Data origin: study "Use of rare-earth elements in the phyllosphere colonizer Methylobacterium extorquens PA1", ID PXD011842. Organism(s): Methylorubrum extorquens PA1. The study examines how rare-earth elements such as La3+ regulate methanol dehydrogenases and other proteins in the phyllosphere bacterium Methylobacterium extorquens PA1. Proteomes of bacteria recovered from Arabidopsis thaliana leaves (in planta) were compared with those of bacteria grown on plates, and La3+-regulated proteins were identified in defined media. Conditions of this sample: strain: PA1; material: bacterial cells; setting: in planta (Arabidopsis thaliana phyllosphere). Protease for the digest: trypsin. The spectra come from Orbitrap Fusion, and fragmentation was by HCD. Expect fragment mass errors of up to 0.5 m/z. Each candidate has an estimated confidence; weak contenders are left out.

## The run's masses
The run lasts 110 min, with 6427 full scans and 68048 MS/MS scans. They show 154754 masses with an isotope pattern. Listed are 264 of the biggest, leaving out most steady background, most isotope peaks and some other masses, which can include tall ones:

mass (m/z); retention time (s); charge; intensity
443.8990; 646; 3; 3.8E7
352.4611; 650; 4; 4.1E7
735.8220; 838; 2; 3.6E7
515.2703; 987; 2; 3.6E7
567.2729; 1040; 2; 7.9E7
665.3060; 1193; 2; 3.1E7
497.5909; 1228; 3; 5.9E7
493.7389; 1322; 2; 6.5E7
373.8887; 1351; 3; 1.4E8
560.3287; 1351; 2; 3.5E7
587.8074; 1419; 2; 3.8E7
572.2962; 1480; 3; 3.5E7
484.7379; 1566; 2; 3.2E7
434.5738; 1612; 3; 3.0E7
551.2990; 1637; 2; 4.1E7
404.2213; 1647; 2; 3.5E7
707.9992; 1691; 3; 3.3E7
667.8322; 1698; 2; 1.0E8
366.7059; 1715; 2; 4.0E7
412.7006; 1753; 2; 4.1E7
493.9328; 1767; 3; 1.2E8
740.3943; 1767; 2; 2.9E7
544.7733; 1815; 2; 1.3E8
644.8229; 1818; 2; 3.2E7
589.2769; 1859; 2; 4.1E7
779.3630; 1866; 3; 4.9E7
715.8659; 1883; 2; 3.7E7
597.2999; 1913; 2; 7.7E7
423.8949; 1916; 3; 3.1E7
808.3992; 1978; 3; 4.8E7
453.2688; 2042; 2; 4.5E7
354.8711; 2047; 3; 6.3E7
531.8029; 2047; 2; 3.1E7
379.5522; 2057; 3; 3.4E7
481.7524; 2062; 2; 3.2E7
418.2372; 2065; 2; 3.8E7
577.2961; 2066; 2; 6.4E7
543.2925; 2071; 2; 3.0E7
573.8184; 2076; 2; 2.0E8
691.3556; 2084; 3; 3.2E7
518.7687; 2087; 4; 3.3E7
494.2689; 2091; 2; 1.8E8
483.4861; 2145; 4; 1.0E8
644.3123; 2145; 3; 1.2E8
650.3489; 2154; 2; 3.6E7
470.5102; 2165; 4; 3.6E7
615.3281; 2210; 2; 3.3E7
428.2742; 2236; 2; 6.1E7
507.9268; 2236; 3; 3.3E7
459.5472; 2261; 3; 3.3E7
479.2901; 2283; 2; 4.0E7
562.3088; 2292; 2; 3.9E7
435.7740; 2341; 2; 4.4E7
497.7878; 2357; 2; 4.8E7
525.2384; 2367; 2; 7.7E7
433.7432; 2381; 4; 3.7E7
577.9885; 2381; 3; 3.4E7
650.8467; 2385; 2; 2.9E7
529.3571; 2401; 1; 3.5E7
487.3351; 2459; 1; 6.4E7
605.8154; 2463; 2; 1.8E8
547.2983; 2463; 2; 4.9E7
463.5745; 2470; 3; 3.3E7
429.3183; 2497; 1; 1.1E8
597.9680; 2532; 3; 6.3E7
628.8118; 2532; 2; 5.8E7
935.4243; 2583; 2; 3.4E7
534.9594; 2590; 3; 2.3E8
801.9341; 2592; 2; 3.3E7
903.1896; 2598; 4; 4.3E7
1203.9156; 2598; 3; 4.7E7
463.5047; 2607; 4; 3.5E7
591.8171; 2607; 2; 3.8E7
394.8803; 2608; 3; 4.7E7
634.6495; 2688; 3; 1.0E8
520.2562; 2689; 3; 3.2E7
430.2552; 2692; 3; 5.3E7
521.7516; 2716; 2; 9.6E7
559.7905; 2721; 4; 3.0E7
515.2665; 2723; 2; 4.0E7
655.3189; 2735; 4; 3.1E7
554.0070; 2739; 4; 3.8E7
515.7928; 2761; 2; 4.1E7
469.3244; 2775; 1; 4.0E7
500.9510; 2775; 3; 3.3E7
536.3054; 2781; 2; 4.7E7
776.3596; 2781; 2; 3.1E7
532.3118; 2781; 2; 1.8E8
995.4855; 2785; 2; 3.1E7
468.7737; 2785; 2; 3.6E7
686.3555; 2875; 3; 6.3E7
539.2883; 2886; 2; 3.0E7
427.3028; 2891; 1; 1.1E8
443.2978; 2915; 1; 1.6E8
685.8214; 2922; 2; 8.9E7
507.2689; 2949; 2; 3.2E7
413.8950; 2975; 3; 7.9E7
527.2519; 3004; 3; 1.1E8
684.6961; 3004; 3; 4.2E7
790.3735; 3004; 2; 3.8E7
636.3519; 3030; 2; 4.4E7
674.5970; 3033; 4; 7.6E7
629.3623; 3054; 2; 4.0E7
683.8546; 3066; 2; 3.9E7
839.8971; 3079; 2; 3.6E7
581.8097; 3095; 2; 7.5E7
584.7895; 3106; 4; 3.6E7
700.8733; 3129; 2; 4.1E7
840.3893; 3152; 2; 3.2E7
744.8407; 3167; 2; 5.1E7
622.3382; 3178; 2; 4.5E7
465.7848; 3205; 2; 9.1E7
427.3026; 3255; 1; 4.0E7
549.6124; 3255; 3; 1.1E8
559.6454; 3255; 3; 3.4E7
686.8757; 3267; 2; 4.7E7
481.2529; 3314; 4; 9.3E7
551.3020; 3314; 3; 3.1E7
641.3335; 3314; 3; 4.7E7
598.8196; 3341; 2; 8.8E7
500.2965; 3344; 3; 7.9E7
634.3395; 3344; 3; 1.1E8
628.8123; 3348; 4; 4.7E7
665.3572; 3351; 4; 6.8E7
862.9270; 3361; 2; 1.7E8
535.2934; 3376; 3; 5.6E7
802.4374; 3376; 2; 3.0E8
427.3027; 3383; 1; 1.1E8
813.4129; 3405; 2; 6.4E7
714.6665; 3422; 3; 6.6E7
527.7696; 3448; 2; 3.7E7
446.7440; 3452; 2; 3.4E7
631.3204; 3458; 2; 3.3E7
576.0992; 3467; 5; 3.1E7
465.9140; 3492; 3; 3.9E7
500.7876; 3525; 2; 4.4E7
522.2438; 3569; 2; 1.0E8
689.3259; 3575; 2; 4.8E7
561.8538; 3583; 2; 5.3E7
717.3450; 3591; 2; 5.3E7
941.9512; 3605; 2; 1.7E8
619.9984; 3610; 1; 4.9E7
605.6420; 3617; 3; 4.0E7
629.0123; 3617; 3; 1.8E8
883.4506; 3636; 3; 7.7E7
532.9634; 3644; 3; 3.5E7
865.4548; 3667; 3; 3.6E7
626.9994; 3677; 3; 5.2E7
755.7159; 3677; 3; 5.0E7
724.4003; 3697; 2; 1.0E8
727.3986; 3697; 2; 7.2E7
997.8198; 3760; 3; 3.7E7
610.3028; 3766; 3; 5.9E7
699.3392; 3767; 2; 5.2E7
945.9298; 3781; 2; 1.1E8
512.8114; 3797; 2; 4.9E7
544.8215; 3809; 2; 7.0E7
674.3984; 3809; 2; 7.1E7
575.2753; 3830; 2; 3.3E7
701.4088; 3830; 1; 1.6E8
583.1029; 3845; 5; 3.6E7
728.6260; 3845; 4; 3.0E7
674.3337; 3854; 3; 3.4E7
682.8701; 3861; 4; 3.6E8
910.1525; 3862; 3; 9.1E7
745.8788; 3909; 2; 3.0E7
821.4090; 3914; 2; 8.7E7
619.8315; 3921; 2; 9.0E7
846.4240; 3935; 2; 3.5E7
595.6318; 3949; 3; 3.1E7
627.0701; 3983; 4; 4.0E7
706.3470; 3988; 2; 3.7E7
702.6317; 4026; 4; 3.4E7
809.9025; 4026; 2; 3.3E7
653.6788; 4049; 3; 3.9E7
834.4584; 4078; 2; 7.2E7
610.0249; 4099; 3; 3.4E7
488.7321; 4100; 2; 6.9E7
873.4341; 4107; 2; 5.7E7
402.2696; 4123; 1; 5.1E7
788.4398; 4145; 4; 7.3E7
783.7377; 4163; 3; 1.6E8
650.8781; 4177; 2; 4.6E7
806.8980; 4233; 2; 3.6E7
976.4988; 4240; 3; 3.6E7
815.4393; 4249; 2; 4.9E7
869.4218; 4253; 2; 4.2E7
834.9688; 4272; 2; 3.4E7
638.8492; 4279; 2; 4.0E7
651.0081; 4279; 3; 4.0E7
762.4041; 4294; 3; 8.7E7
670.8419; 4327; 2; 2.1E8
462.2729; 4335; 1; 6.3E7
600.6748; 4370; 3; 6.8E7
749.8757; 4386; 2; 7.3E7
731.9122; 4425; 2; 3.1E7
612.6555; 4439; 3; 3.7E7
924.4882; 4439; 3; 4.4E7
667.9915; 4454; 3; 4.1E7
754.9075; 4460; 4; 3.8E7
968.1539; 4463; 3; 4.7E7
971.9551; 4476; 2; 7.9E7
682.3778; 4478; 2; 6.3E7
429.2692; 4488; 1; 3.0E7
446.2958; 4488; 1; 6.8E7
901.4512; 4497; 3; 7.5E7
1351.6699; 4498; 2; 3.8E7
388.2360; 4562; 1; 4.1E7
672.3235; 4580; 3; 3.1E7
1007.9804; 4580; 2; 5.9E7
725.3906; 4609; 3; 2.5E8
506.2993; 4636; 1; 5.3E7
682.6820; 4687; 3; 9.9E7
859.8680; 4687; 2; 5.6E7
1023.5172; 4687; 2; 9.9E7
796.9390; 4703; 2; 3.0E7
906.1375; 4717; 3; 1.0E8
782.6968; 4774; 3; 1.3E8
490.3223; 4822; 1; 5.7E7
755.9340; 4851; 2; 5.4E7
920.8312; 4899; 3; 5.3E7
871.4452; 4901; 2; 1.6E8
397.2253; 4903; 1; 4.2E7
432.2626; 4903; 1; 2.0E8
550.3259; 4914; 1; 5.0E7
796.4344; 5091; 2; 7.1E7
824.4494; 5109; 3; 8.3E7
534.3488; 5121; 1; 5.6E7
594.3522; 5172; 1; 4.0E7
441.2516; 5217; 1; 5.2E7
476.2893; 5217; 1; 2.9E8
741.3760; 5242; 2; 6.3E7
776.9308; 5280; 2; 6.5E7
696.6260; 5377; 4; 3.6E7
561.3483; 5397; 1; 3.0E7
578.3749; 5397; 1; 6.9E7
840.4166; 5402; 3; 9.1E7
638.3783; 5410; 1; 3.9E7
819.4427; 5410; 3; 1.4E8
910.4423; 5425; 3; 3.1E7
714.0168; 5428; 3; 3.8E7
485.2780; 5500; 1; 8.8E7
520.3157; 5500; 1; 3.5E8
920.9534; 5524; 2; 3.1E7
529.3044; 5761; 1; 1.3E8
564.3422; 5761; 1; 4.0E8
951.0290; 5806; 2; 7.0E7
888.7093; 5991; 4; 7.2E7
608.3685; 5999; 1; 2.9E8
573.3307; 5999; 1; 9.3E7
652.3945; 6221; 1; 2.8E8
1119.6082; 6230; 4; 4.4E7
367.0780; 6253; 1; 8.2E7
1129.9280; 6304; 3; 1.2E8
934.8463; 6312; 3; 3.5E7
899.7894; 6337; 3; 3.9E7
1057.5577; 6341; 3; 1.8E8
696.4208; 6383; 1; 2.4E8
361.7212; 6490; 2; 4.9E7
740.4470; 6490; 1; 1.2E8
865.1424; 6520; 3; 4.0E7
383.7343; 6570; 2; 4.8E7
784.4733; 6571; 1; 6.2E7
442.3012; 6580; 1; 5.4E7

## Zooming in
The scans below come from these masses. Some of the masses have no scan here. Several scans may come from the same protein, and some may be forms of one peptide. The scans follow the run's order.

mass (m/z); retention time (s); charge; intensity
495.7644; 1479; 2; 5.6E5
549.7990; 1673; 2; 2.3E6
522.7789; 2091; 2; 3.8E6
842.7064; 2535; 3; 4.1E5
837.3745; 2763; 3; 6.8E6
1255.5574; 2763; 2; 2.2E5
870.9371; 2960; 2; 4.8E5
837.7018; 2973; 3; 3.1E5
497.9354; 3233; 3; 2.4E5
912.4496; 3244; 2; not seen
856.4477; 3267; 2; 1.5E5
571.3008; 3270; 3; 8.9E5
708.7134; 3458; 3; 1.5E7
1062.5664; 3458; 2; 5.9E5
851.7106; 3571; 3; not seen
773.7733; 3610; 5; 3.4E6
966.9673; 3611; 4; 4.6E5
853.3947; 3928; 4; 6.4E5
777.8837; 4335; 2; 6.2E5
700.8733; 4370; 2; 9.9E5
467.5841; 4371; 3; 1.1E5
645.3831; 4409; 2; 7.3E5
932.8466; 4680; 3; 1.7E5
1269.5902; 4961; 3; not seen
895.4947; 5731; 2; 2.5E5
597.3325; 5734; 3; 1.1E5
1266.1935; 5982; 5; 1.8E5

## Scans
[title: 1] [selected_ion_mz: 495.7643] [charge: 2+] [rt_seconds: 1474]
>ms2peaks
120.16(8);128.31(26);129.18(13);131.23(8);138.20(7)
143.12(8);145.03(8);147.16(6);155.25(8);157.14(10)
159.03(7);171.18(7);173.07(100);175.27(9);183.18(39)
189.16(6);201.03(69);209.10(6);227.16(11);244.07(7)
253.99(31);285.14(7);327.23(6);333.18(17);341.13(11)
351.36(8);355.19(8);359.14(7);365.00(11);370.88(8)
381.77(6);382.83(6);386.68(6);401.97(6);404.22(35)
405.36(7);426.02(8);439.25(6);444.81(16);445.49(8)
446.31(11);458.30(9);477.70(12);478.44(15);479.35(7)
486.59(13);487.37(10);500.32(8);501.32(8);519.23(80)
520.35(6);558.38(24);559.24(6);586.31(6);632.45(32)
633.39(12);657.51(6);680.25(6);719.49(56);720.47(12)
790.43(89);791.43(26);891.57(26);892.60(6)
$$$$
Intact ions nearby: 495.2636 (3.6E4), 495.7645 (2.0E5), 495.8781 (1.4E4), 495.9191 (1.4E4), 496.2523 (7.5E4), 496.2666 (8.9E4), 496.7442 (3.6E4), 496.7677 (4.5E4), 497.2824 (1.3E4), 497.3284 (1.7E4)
Proposed sequence: VTASLDTAGR
Estimated confidence: secure
Fragment assignments: 175.27 y1 | 404.22 y4 | 519.23 y5 | 632.45 y6 | 719.49 y7 | 790.43 y8 | 891.57 y9 | 446.31 y9(2+) | 201.03 b2 | 359.14 b4 | 157.14 y1-18 | 285.14 y3-18 | 501.32 y5-18 | 183.18 b2-18 | 253.99 b3-18 | 341.13 b4-18 | 173.07 a2 | 244.07 a3 | 486.59 precursor-18(2+) | 405.36 y4 13C | 520.35 y5 13C | 633.39 y6 13C | 720.47 y7 13C | 791.43 y8 13C | 892.60 y9 13C

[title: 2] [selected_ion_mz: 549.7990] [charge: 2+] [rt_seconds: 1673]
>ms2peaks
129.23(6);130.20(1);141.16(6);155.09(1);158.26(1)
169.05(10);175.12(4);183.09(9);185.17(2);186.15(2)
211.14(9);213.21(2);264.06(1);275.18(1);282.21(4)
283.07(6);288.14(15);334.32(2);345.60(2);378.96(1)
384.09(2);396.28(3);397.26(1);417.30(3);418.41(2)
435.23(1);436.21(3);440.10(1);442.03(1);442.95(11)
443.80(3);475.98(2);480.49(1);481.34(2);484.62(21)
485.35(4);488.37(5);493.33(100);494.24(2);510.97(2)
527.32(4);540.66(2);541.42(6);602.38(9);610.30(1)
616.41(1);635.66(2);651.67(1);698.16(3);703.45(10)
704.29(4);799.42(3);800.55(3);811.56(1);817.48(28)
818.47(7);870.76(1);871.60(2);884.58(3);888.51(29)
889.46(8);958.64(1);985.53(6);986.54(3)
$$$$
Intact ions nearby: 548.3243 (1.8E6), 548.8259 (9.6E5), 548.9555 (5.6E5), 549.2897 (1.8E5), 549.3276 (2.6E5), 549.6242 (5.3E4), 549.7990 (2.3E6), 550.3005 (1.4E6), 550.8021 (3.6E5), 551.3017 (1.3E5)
Proposed sequence: LPANTNAELR
Estimated confidence: secure
Fragment assignments: 175.12 y1 | 288.14 y2 | 417.30 y3 | 488.37 y4 | 602.38 y5 | 703.45 y6 | 817.48 y7 | 888.51 y8 | 985.53 y9 | 493.33 y9(2+) | 211.14 b2 | 282.21 b3 | 396.28 b4 | 799.42 y7-18 | 800.55 y7-17 | 871.60 y8-17 | 183.09 a2 | 704.29 y6 13C | 818.47 y7 13C | 889.46 y8 13C | 986.54 y9 13C

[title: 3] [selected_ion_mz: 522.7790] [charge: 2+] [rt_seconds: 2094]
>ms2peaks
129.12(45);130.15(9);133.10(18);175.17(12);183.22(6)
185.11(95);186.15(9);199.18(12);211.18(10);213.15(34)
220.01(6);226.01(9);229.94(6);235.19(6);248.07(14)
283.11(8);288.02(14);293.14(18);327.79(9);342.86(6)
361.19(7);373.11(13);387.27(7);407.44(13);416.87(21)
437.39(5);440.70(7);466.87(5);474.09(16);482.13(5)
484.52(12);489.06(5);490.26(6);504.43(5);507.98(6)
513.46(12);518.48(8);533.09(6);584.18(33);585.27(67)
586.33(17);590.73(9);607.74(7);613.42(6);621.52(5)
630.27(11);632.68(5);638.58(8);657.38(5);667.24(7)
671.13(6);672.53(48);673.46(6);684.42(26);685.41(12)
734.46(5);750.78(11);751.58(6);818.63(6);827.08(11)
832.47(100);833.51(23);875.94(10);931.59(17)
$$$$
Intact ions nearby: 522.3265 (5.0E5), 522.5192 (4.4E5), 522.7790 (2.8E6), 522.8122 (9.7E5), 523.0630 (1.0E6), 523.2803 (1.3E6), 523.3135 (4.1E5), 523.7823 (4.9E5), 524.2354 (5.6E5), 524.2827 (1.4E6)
Proposed sequence: IVC(+57.02)SPAELR
Estimated confidence: secure
Fragment assignments: 175.17 y1 | 288.02 y2 | 585.27 y5 | 293.14 y5(2+) | 672.53 y6 | 832.47 y7 | 416.87 y7(2+) | 931.59 y8 | 213.15 b2 | 373.11 b3 | 185.11 a2 | 586.33 y5 13C | 673.46 y6 13C | 833.51 y7 13C

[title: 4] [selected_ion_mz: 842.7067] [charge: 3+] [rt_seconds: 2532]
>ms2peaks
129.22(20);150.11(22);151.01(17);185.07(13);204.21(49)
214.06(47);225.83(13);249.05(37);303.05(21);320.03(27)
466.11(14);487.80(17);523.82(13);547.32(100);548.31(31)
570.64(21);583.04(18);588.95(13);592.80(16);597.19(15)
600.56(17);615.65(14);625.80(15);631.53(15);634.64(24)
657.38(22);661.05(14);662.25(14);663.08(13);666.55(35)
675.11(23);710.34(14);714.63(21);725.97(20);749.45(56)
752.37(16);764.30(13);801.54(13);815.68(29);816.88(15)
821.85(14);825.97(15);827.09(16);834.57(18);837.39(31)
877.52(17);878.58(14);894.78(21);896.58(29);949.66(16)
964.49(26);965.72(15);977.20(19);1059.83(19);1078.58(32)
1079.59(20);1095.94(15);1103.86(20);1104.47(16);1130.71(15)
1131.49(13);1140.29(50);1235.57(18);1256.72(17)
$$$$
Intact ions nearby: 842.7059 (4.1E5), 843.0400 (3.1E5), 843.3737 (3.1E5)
Proposed sequence: TM(+15.99)AAGEHPYGC(+57.02)TGVNSQSDPFVGK
Estimated confidence: secure
Fragment assignments: 204.21 y2 | 303.05 y3 | 225.83 y4(2+) | 547.32 y5 | 662.25 y6 | 749.45 y7 | 877.52 y8 | 964.49 y9 | 1078.58 y10 | 249.05 b2 | 320.03 b3 | 487.80 b9(2+) | 666.55 b13-18(2+) | 548.31 y5 13C | 1079.59 y10 13C

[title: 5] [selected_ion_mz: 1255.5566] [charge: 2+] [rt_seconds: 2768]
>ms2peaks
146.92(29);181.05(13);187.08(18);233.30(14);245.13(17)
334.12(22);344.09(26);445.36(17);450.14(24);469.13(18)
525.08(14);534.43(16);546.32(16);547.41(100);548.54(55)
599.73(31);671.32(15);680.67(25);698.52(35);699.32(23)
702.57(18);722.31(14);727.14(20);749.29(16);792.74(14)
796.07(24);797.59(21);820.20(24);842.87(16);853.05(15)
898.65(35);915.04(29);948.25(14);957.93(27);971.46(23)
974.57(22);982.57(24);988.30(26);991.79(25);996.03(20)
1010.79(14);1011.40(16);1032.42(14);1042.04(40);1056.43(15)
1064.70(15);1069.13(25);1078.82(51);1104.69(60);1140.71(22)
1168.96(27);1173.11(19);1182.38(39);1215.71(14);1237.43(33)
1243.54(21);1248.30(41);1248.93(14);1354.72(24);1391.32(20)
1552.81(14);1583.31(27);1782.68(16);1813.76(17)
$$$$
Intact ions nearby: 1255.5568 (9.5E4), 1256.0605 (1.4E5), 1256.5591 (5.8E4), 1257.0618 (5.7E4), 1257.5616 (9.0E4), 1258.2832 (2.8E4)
Compared with scan 4, the neutral mass is about 16.00 Da lighter. The peaks in common include that scan's y5, y7 and y10. Shifted by that mass: that scan's b2 to 233.30.
Proposed sequence: TMAAGEHPYGC(+57.02)TGVNSQSDPFVGK
Estimated confidence: probable
Fragment assignments: 146.92 y1 | 450.14 y4 | 547.41 y5 | 749.29 y7 | 1078.82 y10 | 1552.81 y15 | 233.30 b2 | 698.52 b7 | 982.57 b19(2+) | 1182.38 b23(2+) | 187.08 y2-17

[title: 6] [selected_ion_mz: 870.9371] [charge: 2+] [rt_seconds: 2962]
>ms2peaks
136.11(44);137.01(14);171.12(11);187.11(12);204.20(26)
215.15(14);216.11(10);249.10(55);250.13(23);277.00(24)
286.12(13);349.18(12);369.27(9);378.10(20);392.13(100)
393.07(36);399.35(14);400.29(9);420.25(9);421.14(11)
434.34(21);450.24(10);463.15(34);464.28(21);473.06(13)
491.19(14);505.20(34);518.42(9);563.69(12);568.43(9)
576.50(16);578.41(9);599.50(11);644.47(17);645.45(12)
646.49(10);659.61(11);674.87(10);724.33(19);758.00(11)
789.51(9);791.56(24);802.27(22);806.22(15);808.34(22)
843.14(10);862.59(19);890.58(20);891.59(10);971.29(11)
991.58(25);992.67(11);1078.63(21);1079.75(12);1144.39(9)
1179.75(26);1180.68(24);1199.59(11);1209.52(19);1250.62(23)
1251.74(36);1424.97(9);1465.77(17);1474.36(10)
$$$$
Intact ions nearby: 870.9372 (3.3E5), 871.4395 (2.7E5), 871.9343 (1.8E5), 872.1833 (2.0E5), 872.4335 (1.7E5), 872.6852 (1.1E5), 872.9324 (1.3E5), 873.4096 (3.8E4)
Proposed sequence: LYDVATSTVNTAATEGK
Estimated confidence: secure
Fragment assignments: 204.20 y2 | 434.34 y4 | 505.20 y5 | 576.50 y6 | 791.56 y8 | 890.58 y9 | 991.58 y10 | 1078.63 y11 | 1179.75 y12 | 1250.62 y13 | 277.00 b2 | 392.13 b3 | 491.19 b4 | 187.11 y2-17 | 249.10 a2 | 136.11 Y immonium | 393.07 b3 13C | 891.59 y9 13C | 992.67 y10 13C | 1079.75 y11 13C | 1180.68 y12 13C

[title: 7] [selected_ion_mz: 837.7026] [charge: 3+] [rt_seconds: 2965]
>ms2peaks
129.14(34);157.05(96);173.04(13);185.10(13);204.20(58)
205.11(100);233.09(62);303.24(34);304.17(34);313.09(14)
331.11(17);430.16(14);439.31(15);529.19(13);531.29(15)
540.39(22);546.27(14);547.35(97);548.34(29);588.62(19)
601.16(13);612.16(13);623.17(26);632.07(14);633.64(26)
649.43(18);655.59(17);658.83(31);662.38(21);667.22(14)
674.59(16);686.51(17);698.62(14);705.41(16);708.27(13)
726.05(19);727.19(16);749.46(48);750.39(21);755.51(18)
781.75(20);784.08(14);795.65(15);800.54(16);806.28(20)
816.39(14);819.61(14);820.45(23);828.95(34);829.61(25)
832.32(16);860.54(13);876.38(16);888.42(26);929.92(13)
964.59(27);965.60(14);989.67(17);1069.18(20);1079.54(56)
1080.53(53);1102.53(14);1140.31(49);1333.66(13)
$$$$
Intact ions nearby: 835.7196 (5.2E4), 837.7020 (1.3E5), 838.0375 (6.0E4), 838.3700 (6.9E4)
Against scan 5, this peptide measures about 0.99 Da heavier. Recurring here: that scan's b2, y5 and y7.
Proposed sequence: TMAAGEHPYGC(+57.02)TGVN(+0.98)SQSDPFVGK
Estimated confidence: probable
Next best: TMAAGEHPYGC(+57.02)TGVNSQ(+0.98)SDPFVGK [outside chance]
Positional isomers that this scan does not fully resolve.
Fragment assignments under the best match: 204.20 y2 | 303.24 y3 | 547.35 y5 | 662.38 y6 | 749.46 y7 | 439.31 y8(2+) | 964.59 y9 | 1079.54 y10 | 540.39 y10(2+) | 1069.18 y20(2+) | 1140.31 y22(2+) | 233.09 b2 | 304.17 b3 | 1333.66 b13 | 667.22 b13(2+) | 129.14 y1-18 | 205.11 a2 | 548.34 y5 13C | 750.39 y7 13C | 965.60 y9 13C

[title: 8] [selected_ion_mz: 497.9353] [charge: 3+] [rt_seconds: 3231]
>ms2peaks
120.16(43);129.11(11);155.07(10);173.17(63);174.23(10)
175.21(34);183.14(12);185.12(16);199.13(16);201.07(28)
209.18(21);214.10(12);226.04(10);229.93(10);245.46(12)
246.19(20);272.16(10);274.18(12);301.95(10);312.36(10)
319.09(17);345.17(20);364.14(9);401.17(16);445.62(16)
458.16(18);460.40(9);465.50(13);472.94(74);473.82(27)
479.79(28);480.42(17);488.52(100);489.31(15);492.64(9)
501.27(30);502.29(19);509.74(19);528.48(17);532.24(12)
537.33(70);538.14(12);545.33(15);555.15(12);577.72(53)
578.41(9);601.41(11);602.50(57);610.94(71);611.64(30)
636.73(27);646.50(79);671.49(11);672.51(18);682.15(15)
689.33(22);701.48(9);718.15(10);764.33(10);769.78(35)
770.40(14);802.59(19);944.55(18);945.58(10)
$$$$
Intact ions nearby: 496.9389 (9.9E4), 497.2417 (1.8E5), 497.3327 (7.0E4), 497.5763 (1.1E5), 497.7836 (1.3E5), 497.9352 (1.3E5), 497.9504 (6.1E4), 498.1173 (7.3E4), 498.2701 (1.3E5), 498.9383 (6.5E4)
Proposed sequence: EAAFDRLSGSLVAR
Estimated confidence: secure
Fragment assignments: 175.21 y1 | 246.19 y2 | 458.16 y4 | 229.93 y4(2+) | 545.33 y5 | 602.50 y6 | 301.95 y6(2+) | 689.33 y7 | 802.59 y8 | 479.79 y9(2+) | 537.33 y10(2+) | 610.94 y11(2+) | 646.50 y12(2+) | 682.15 y13(2+) | 201.07 b2 | 272.16 b3 | 445.62 b8(2+) | 183.14 b2-18 | 401.17 b4-18 | 173.17 a2 | 345.17 y3 or y7(2+) | 120.16 F immonium

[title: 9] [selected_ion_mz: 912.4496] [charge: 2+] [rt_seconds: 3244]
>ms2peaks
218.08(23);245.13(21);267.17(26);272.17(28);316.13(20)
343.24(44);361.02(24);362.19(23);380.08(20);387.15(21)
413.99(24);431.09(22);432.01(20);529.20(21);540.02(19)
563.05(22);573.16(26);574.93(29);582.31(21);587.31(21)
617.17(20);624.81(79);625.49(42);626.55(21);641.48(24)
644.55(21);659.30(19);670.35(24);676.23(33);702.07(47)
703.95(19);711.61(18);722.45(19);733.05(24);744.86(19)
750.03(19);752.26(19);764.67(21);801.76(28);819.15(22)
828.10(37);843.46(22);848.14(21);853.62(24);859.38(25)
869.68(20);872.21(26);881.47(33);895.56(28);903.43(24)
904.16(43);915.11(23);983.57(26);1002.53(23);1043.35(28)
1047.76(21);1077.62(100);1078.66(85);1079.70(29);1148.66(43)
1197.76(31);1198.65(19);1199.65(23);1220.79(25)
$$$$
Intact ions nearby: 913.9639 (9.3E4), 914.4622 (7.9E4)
Proposed sequence: LMAC(+57.02)EAAPGGPVNLGNPR
Estimated confidence: favoured
Fragment assignments: 272.17 y2 | 670.35 y6 | 1077.62 y11 | 1148.66 y12 | 574.93 y12(2+) | 245.13 b2 | 316.13 b3 | 676.23 b6 | 587.31 b5-18 | 903.43 precursor-18(2+) | 1078.66 y11 13C

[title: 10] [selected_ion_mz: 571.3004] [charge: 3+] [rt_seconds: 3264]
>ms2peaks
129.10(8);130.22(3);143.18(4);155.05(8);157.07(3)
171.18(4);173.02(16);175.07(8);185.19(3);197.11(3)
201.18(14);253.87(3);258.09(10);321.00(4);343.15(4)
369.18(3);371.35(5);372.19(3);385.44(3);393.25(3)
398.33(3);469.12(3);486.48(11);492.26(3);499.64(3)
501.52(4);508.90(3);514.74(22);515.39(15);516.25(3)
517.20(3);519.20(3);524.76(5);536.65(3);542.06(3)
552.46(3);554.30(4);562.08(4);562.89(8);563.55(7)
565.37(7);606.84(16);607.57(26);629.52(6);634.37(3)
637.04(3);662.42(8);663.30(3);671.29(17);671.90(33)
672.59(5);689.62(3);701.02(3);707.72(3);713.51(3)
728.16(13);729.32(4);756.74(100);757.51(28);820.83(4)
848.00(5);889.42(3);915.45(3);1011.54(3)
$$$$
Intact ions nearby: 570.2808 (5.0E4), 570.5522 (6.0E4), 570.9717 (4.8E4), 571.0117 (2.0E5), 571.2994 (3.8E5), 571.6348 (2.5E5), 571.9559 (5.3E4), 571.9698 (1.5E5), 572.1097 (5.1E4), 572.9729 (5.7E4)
Proposed sequence: AEGLEALGWRPAQASR
Estimated confidence: secure
Fragment assignments: 175.07 y1 | 629.52 y6 | 486.48 y8(2+) | 514.74 y9(2+) | 606.84 y11(2+) | 671.29 y12(2+) | 728.16 y13(2+) | 756.74 y14(2+) | 201.18 b2 | 258.09 b3 | 662.42 y12-18(2+) | 173.02 a2

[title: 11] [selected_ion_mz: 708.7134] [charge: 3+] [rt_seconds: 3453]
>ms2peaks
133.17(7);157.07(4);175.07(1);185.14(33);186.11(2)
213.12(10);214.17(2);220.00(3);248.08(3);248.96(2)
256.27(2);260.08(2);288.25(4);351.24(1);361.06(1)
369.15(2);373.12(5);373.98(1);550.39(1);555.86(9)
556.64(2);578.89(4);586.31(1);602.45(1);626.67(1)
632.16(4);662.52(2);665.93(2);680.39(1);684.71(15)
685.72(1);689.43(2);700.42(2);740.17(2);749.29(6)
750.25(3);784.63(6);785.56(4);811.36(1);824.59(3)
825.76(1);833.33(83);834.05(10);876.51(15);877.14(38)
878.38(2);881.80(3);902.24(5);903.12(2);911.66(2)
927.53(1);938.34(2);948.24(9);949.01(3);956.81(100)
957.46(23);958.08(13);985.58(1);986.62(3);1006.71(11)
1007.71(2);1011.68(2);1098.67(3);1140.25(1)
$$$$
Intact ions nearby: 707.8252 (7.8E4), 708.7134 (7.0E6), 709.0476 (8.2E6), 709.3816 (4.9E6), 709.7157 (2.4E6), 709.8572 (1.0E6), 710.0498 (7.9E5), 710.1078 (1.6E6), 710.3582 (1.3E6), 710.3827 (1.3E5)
Against scan 3, this peptide measures about 1079.57 Da heavier. Recurring here: that scan's b2, b3 and y2. Shifted by that mass, divided by the ion's charge: scan 3's y5(2+) to 833.33 (y15(2+) here), y7(2+) to 956.81 (y17(2+) here).
Proposed sequence: IVC(+57.02)SPAELRLPANTNAELR
Estimated confidence: secure
Fragment assignments: 288.25 y2 | 1098.67 y10 | 684.71 y12(2+) | 784.63 y14(2+) | 833.33 y15(2+) | 555.86 y15(3+) | 876.51 y16(2+) | 956.81 y17(2+) | 213.12 b2 | 373.12 b3 | 157.07 y1-18 | 185.14 a2 | 373.98 b3 13C

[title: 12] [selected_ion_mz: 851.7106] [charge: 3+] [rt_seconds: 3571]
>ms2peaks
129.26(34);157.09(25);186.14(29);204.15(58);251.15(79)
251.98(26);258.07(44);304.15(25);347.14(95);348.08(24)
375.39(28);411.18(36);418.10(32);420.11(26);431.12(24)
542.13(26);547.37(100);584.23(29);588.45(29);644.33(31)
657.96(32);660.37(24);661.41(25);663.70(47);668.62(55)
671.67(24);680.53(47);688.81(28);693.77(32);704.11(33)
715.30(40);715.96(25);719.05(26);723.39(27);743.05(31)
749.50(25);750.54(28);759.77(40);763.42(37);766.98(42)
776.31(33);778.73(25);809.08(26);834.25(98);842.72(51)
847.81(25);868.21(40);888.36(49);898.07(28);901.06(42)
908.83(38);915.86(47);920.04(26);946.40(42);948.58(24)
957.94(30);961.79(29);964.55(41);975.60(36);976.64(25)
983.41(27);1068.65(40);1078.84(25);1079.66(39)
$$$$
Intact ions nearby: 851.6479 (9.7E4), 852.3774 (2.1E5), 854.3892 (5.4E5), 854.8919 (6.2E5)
Relative to scan 4, the neutral mass is about 27.01 Da heavier. Recurring here: that scan's y2, y5, y7 and y9. Moved by the same mass: scan 4's b3 to 347.14.
Proposed sequence: (+43.01)-TMAAGEHPYGC(+57.02)TGVNSQSDPFVGK
Estimated confidence: probable
Fragment assignments: 204.15 y2 | 547.37 y5 | 749.50 y7 | 375.39 y7(2+) | 964.55 y9 | 668.62 y13(2+) | 975.60 y18(2+) | 693.77 y19(3+) | 1068.65 y20(2+) | 347.14 b3 | 418.10 b4 | 660.37 b12(2+) | 688.81 b13(2+) | 946.40 b18(2+) | 186.14 y2-18 | 898.07 y17-18(2+) | 723.39 b7-18 | 983.41 b9-18

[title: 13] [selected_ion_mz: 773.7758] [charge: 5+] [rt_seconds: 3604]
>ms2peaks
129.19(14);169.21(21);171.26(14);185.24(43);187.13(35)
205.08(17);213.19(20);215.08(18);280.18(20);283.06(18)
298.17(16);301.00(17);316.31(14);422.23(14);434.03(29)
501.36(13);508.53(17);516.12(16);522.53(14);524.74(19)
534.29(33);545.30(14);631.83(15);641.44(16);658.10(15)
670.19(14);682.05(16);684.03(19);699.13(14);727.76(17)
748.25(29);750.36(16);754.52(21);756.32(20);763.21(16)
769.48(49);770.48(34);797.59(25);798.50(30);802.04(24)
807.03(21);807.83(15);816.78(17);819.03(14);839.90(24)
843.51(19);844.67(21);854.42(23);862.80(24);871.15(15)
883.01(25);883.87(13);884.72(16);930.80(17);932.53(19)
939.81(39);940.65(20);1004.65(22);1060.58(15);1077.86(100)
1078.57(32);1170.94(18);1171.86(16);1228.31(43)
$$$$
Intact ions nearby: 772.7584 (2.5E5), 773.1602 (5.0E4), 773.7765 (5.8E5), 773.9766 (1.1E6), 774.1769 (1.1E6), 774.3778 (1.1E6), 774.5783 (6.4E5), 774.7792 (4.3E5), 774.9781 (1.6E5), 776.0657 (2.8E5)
Proposed sequence: VINKADQPVTLTMDGQFENGLVQHVDGDQGHSASEK
Estimated confidence: probable
Fragment assignments: 843.51 y8 | 422.23 y8(2+) | 684.03 y13(2+) | 797.59 y15(2+) | 939.81 y18(2+) | 1077.86 y20(2+) | 819.03 y23(3+) | 213.19 b2 | 641.44 b6 | 769.48 b7 | 534.29 b10(2+) | 129.19 y1-18 | 185.24 a2 | 434.03 b8(2+) or y4 | 508.53 y10(2+) or b5-18

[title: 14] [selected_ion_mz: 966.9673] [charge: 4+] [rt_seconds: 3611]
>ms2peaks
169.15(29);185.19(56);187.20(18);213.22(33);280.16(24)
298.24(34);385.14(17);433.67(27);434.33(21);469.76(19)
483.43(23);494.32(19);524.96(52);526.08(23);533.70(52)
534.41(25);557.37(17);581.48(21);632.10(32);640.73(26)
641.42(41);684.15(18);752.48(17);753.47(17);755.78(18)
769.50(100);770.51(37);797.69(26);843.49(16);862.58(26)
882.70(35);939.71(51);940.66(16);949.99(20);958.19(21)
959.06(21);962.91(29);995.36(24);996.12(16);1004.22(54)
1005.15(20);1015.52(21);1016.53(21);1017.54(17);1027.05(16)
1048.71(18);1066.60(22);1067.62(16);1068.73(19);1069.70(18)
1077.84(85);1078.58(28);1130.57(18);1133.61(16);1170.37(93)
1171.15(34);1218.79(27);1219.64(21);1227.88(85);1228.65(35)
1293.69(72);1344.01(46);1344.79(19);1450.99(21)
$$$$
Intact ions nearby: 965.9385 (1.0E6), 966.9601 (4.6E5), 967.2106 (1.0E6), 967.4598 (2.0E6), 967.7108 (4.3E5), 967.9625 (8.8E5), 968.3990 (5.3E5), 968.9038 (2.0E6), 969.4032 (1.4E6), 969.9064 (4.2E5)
Same neutral mass as scan 13, at another charge and at about the same time. Recurring here: that scan's b2, b6, b7, y8, y13(2+), y15(2+), y18(2+) and y20(2+).
Proposed sequence: VINKADQPVTLTMDGQFENGLVQHVDGDQGHSASEK
Estimated confidence: secure
Fragment assignments: 434.33 y4 | 843.49 y8 | 1015.52 y10 | 1130.57 y11 | 684.15 y13(2+) | 797.69 y15(2+) | 882.70 y17(2+) | 939.71 y18(2+) | 1004.22 y19(2+) | 1077.84 y20(2+) | 1170.37 y22(2+) | 1227.88 y23(2+) | 862.58 y24(3+) | 1344.01 y25(2+) | 1450.99 y27(2+) | 213.22 b2 | 641.42 b6 | 769.50 b7 | 385.14 b7(2+) | 483.43 b9(2+) | 1066.60 b10 | 533.70 b10(2+) | 1068.73 y20-18(2+) | 752.48 b7-17 | 1048.71 b10-18 | 185.19 a2 | 770.51 b7 13C | 1067.62 b10 13C

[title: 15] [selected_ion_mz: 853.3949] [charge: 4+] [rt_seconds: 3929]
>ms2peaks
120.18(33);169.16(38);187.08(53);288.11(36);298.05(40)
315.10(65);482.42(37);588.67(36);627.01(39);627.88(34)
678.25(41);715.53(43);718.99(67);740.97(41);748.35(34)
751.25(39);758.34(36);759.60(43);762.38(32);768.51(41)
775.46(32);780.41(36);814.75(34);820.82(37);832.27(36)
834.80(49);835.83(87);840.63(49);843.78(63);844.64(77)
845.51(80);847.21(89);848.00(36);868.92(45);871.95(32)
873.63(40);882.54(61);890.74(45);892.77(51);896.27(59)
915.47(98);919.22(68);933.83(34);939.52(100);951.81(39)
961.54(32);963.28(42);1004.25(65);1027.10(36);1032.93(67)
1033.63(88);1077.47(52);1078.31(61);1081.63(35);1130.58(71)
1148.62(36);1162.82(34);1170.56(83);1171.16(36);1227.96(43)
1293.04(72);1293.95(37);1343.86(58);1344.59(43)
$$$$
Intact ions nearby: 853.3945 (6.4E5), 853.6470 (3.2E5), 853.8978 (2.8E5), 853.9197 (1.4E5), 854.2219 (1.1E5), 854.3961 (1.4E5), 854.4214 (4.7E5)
Compared with scan 14, the neutral mass is about 454.29 Da lighter. The peaks in common include scan 14's y11, y17(2+), y18(2+), y19(2+), y20(2+), y23(2+) and y25(2+). Moved by the same mass: scan 14's b6 to 187.08 (b2 here), b7 to 315.10 (b3 here).
Proposed sequence: ADQPVTLTMDGQFENGLVQHVDGDQGHSASEK
Estimated confidence: probable
Fragment assignments: 715.53 y7 | 1130.58 y11 | 882.54 y17(2+) | 939.52 y18(2+) | 627.01 y18(3+) | 1004.25 y19(2+) | 1077.47 y20(2+) | 718.99 y20(3+) | 1227.96 y23(2+) | 1293.04 y24(2+) | 1343.86 y25(2+) | 896.27 y25(3+) | 187.08 b2 | 315.10 b3 | 120.18 F immonium

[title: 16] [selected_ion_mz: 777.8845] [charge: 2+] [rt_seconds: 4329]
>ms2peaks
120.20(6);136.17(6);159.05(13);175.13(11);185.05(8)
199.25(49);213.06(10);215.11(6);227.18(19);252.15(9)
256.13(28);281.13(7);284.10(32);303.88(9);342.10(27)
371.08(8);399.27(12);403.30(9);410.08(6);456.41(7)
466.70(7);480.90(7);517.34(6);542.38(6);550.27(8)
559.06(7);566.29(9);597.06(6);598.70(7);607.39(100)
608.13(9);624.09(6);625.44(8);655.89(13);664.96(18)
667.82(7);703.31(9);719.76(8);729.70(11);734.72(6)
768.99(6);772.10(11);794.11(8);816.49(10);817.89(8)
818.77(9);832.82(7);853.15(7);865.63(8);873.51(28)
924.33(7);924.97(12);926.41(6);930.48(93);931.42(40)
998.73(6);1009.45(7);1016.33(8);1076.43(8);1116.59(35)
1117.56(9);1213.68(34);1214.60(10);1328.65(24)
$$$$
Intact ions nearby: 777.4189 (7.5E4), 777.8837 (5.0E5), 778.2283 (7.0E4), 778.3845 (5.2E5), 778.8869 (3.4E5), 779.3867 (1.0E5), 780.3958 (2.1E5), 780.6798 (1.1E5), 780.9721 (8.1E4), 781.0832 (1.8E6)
Proposed sequence: IIDPWGGSYYVER
Estimated confidence: secure
Fragment assignments: 175.13 y1 | 403.30 y3 | 566.29 y4 | 816.49 y6 | 873.51 y7 | 930.48 y8 | 1116.59 y9 | 559.06 y9(2+) | 1213.68 y10 | 1328.65 y11 | 664.96 y11(2+) | 227.18 b2 | 342.10 b3 | 625.44 b5 | 655.89 y11-18(2+) | 199.25 a2 | 607.39 b5-18 or y10(2+) | 768.99 precursor-18(2+) | 136.17 Y immonium | 159.05 W immonium | 931.42 y8 13C | 1117.56 y9 13C | 1214.60 y10 13C

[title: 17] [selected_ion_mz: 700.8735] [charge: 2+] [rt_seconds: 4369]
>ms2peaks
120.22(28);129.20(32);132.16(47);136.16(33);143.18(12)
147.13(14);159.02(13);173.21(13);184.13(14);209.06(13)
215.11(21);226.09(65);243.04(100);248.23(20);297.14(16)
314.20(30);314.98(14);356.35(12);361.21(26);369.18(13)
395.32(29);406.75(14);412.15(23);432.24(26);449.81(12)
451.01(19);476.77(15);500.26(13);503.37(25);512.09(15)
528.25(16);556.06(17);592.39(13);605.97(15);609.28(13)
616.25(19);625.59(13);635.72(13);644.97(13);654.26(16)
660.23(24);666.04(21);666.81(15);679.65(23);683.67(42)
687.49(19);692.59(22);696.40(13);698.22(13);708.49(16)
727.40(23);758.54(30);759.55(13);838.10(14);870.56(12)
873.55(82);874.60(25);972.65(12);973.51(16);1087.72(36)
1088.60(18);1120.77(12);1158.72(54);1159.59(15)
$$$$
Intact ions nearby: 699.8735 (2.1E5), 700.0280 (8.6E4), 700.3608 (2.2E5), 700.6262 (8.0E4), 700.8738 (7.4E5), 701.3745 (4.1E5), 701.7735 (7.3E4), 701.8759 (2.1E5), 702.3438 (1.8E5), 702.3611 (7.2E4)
Proposed sequence: NQADVDAALAALTK
Estimated confidence: secure
Fragment assignments: 147.13 y1 | 248.23 y2 | 361.21 y3 | 432.24 y4 | 503.37 y5 | 687.49 y7 | 758.54 y8 | 873.55 y9 | 972.65 y10 | 1087.72 y11 | 1158.72 y12 | 243.04 b2 | 314.20 b3 | 528.25 b5 | 129.20 y1-18 | 226.09 b2-17 | 297.14 b3-17 | 412.15 b4-17 | 696.40 b7-18 | 215.11 a2 | 500.26 a5 | 759.55 y8 13C | 874.60 y9 13C | 1088.60 y11 13C | 1159.59 y12 13C

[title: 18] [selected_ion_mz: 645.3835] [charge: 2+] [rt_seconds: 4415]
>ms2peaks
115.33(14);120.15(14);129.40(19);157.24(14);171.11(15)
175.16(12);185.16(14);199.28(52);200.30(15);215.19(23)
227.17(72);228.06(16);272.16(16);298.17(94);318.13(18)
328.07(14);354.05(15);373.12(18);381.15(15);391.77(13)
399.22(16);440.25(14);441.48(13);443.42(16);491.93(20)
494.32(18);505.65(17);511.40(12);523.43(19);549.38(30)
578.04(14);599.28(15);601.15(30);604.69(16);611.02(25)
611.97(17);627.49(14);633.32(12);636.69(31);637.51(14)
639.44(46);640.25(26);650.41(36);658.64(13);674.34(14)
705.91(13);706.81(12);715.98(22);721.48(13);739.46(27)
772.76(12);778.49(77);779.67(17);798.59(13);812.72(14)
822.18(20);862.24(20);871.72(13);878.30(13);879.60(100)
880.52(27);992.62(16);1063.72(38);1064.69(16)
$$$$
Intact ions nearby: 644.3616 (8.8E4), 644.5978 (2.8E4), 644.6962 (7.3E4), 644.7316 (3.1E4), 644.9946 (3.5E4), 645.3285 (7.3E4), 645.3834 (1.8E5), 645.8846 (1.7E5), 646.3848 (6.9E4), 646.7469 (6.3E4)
Proposed sequence: LIALTGATGFIGR
Estimated confidence: secure
Fragment assignments: 175.16 y1 | 549.38 y5 | 650.41 y6 | 721.48 y7 | 778.49 y8 | 879.60 y9 | 440.25 y9(2+) | 992.62 y10 | 1063.72 y11 | 227.17 b2 | 298.17 b3 | 798.59 b9 | 157.24 y1-18 | 215.19 y2-17 | 494.32 b5-18 | 199.28 a2 | 636.69 precursor-18(2+) | 120.15 F immonium | 779.67 y8 13C | 880.52 y9 13C | 1064.69 y11 13C

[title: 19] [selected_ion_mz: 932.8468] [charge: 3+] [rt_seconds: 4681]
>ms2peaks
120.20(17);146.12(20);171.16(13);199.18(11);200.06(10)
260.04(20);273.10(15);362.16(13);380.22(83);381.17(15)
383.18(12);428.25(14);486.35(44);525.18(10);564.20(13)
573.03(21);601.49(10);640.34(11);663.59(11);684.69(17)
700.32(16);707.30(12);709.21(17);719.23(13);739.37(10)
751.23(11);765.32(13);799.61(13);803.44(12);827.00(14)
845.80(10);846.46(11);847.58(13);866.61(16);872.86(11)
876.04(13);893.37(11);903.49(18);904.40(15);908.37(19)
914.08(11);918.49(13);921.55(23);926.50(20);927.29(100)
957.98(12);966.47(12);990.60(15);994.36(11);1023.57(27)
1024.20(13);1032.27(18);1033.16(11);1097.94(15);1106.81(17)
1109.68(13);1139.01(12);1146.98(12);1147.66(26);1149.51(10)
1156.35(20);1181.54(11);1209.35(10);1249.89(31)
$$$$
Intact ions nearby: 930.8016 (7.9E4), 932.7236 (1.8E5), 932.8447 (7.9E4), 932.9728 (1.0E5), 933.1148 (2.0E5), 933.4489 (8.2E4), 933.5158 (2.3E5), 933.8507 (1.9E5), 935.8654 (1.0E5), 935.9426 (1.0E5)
Proposed sequence: QAVENDVHIVGVSSLAAGHLTLVPELK
Estimated confidence: probable
Fragment assignments: 260.04 y2 | 486.35 y4 | 799.61 y7 | 1249.89 y24(2+) | 428.25 b4 | 893.37 b8 | 1156.35 b23(2+) | 640.34 b6-17 | 739.37 b7-17 | 990.60 b20-18(2+) | 525.18 b5-17 or y9(2+) | 1106.81 y10 or b22(2+) | 927.29 precursor-18(3+)

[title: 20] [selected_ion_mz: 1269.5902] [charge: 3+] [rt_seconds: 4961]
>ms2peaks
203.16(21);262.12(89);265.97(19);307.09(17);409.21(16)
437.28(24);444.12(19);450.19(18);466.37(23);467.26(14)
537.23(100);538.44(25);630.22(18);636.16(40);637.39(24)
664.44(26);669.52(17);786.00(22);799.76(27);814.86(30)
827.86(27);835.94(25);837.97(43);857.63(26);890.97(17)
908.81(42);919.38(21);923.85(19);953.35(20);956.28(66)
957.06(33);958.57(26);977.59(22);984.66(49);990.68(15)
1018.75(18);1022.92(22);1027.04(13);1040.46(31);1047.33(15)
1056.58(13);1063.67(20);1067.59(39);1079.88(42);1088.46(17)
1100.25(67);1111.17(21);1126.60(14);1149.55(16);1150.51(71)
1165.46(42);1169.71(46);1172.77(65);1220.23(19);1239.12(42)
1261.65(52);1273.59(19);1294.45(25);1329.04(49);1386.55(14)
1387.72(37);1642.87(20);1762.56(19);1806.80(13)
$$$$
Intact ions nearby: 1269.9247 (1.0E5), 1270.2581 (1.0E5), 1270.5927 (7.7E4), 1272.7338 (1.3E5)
Proposed sequence: ATSDSSTSSGQNWLSVNSSPTNTGYQATQNVVAGFSR
Estimated confidence: probable
Fragment assignments: 262.12 y2 | 409.21 y3 | 466.37 y4 | 537.23 y5 | 636.16 y6 | 977.59 y9 | 956.28 y18(2+) | 1100.25 y21(2+) | 990.68 y19-18(2+) | 444.12 b5-18 | 1149.55 y11 or y22(2+)

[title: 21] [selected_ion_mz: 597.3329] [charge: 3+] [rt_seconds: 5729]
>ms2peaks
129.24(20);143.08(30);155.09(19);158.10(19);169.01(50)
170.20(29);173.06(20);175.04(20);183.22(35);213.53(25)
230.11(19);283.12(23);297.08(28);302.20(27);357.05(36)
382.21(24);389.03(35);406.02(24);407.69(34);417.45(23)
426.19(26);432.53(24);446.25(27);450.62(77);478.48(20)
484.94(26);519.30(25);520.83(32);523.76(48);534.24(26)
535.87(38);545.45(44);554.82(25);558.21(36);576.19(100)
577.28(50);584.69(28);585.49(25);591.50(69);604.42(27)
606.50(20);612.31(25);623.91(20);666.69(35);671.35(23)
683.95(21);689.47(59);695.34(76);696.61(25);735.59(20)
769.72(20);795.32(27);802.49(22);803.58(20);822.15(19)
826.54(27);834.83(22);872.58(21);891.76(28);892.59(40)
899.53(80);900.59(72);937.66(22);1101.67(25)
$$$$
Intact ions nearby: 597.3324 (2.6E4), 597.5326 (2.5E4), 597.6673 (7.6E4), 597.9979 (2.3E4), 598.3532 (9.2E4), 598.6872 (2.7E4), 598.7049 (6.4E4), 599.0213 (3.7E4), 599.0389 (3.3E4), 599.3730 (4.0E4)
Proposed sequence: GPGLLPC(+57.02)PVPLIGLAC(+57.02)R
Estimated confidence: secure
Fragment assignments: 175.04 y1 | 406.02 y3 | 519.30 y4 | 576.19 y5 | 689.47 y6 | 802.49 y7 | 899.53 y8 | 450.62 y8(2+) | 155.09 b2 | 695.34 b7 | 446.25 b9(2+) | 1101.67 b11 | 158.10 y1-17 | 558.21 y5-18 | 671.35 y6-18 | 683.95 b14-18(2+) | 591.50 precursor-18(3+) | 577.28 y5 13C

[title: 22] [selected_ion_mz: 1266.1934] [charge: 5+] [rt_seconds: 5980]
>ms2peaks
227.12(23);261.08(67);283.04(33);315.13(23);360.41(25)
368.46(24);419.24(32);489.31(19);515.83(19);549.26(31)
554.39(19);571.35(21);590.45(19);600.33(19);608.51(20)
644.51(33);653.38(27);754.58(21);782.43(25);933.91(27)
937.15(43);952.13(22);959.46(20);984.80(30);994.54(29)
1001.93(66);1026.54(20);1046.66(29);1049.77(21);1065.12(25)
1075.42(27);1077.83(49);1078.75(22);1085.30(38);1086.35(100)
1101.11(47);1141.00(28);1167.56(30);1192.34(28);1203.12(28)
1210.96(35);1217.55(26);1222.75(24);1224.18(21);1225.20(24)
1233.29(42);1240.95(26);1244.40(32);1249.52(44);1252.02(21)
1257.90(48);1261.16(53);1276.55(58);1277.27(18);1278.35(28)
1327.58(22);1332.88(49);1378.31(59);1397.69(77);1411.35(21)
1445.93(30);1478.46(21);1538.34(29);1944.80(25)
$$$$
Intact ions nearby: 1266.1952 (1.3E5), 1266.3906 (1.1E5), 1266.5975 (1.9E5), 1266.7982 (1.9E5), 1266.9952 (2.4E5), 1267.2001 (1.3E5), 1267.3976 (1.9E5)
Proposed sequence: unassigned

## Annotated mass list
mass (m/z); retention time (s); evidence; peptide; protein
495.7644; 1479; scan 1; VTASLDTAGR; Flagellin (A0A2N9AY27)
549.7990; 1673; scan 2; LPANTNAELR; EfeO-type cupredoxin-like domain-containing protein (A0A2N9AMM4)
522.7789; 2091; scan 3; IVC(+57.02)SPAELR; EfeO-type cupredoxin-like domain-containing protein (A0A2N9AMM4)
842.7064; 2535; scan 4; TM(+15.99)AAGEHPYGC(+57.02)TGVNSQSDPFVGK; EfeO-type cupredoxin-like domain-containing protein (A0A2N9AMM4)
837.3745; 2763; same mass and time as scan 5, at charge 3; TMAAGEHPYGC(+57.02)TGVNSQSDPFVGK; EfeO-type cupredoxin-like domain-containing protein (A0A2N9AMM4)
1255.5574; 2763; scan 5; TMAAGEHPYGC(+57.02)TGVNSQSDPFVGK; EfeO-type cupredoxin-like domain-containing protein (A0A2N9AMM4)
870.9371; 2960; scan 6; LYDVATSTVNTAATEGK; Flagellin (A0A2N9AY27)
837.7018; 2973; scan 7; TMAAGEHPYGC(+57.02)TGVN(+0.98)SQSDPFVGK (site uncertain); EfeO-type cupredoxin-like domain-containing protein (A0A2N9AMM4)
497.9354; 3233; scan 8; EAAFDRLSGSLVAR; Putative UDP-glucose 4-epimerase (A0A2N9AT63)
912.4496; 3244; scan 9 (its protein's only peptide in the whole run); LMAC(+57.02)EAAPGGPVNLGNPR (uncertain); UDP-glucuronate decarboxylase (A0A2N9AH43), if the peptide is right (rests on one peptide)
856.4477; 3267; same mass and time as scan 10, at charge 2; AEGLEALGWRPAQASR; Putative UDP-glucose 4-epimerase (A0A2N9AT63)
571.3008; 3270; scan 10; AEGLEALGWRPAQASR; Putative UDP-glucose 4-epimerase (A0A2N9AT63)
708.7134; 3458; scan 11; IVC(+57.02)SPAELRLPANTNAELR; EfeO-type cupredoxin-like domain-containing protein (A0A2N9AMM4)
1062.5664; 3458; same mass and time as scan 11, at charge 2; IVC(+57.02)SPAELRLPANTNAELR; EfeO-type cupredoxin-like domain-containing protein (A0A2N9AMM4)
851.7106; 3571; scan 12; (+43.01)-TMAAGEHPYGC(+57.02)TGVNSQSDPFVGK; EfeO-type cupredoxin-like domain-containing protein (A0A2N9AMM4)
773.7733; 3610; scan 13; VINKADQPVTLTMDGQFENGLVQHVDGDQGHSASEK; EfeO-type cupredoxin-like domain-containing protein (A0A2N9AMM4)
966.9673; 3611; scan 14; VINKADQPVTLTMDGQFENGLVQHVDGDQGHSASEK; EfeO-type cupredoxin-like domain-containing protein (A0A2N9AMM4)
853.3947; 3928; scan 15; ADQPVTLTMDGQFENGLVQHVDGDQGHSASEK; EfeO-type cupredoxin-like domain-containing protein (A0A2N9AMM4)
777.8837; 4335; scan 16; IIDPWGGSYYVER; Methylmalonyl-CoA mutase (Q84FZ1)
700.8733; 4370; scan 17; NQADVDAALAALTK; Methylmalonyl-CoA mutase (Q84FZ1)
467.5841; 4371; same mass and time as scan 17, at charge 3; NQADVDAALAALTK; Methylmalonyl-CoA mutase (Q84FZ1)
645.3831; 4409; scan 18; LIALTGATGFIGR; Putative UDP-glucose 4-epimerase (A0A2N9AT63)
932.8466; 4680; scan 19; QAVENDVHIVGVSSLAAGHLTLVPELK; Methylmalonyl-CoA mutase (Q84FZ1)
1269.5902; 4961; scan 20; ATSDSSTSSGQNWLSVNSSPTNTGYQATQNVVAGFSR; Flagellin (A0A2N9AY27)
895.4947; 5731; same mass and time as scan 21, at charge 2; GPGLLPC(+57.02)PVPLIGLAC(+57.02)R; Putative UDP-glucose 4-epimerase (A0A2N9AT63)
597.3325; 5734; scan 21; GPGLLPC(+57.02)PVPLIGLAC(+57.02)R; Putative UDP-glucose 4-epimerase (A0A2N9AT63)
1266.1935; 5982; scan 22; unknown; -

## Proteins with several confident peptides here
- Scans 1, 6 and 20: 3 peptides of Flagellin (TK0001_5657, A0A2N9AY27, Methylorubrum extorquens). These scans cover residues 121-157, 177-193 and 279-288 of its 585 residues.
- Scans 2, 3, 4, 5, 7, 11, 12, 13, 14 and 15: 6 peptides of EfeO-type cupredoxin-like domain-containing protein (TK0001_1967, A0A2N9AMM4, Methylorubrum extorquens). These scans cover residues 50-104 and 120-143 of its 151 residues.
- Scans 8, 10, 18 and 21: 4 peptides of Putative UDP-glucose 4-epimerase (TK0001_3896, A0A2N9AT63, Methylorubrum extorquens). These scans cover residues 5-17, 246-262 and 267-296 of its 307 residues.
- Scans 16, 17 and 19: 3 peptides of Methylmalonyl-CoA mutase (Q84FZ1, Methylorubrum extorquens). These scans cover residues 390-402, 495-508 and 629-655 of its 721 residues.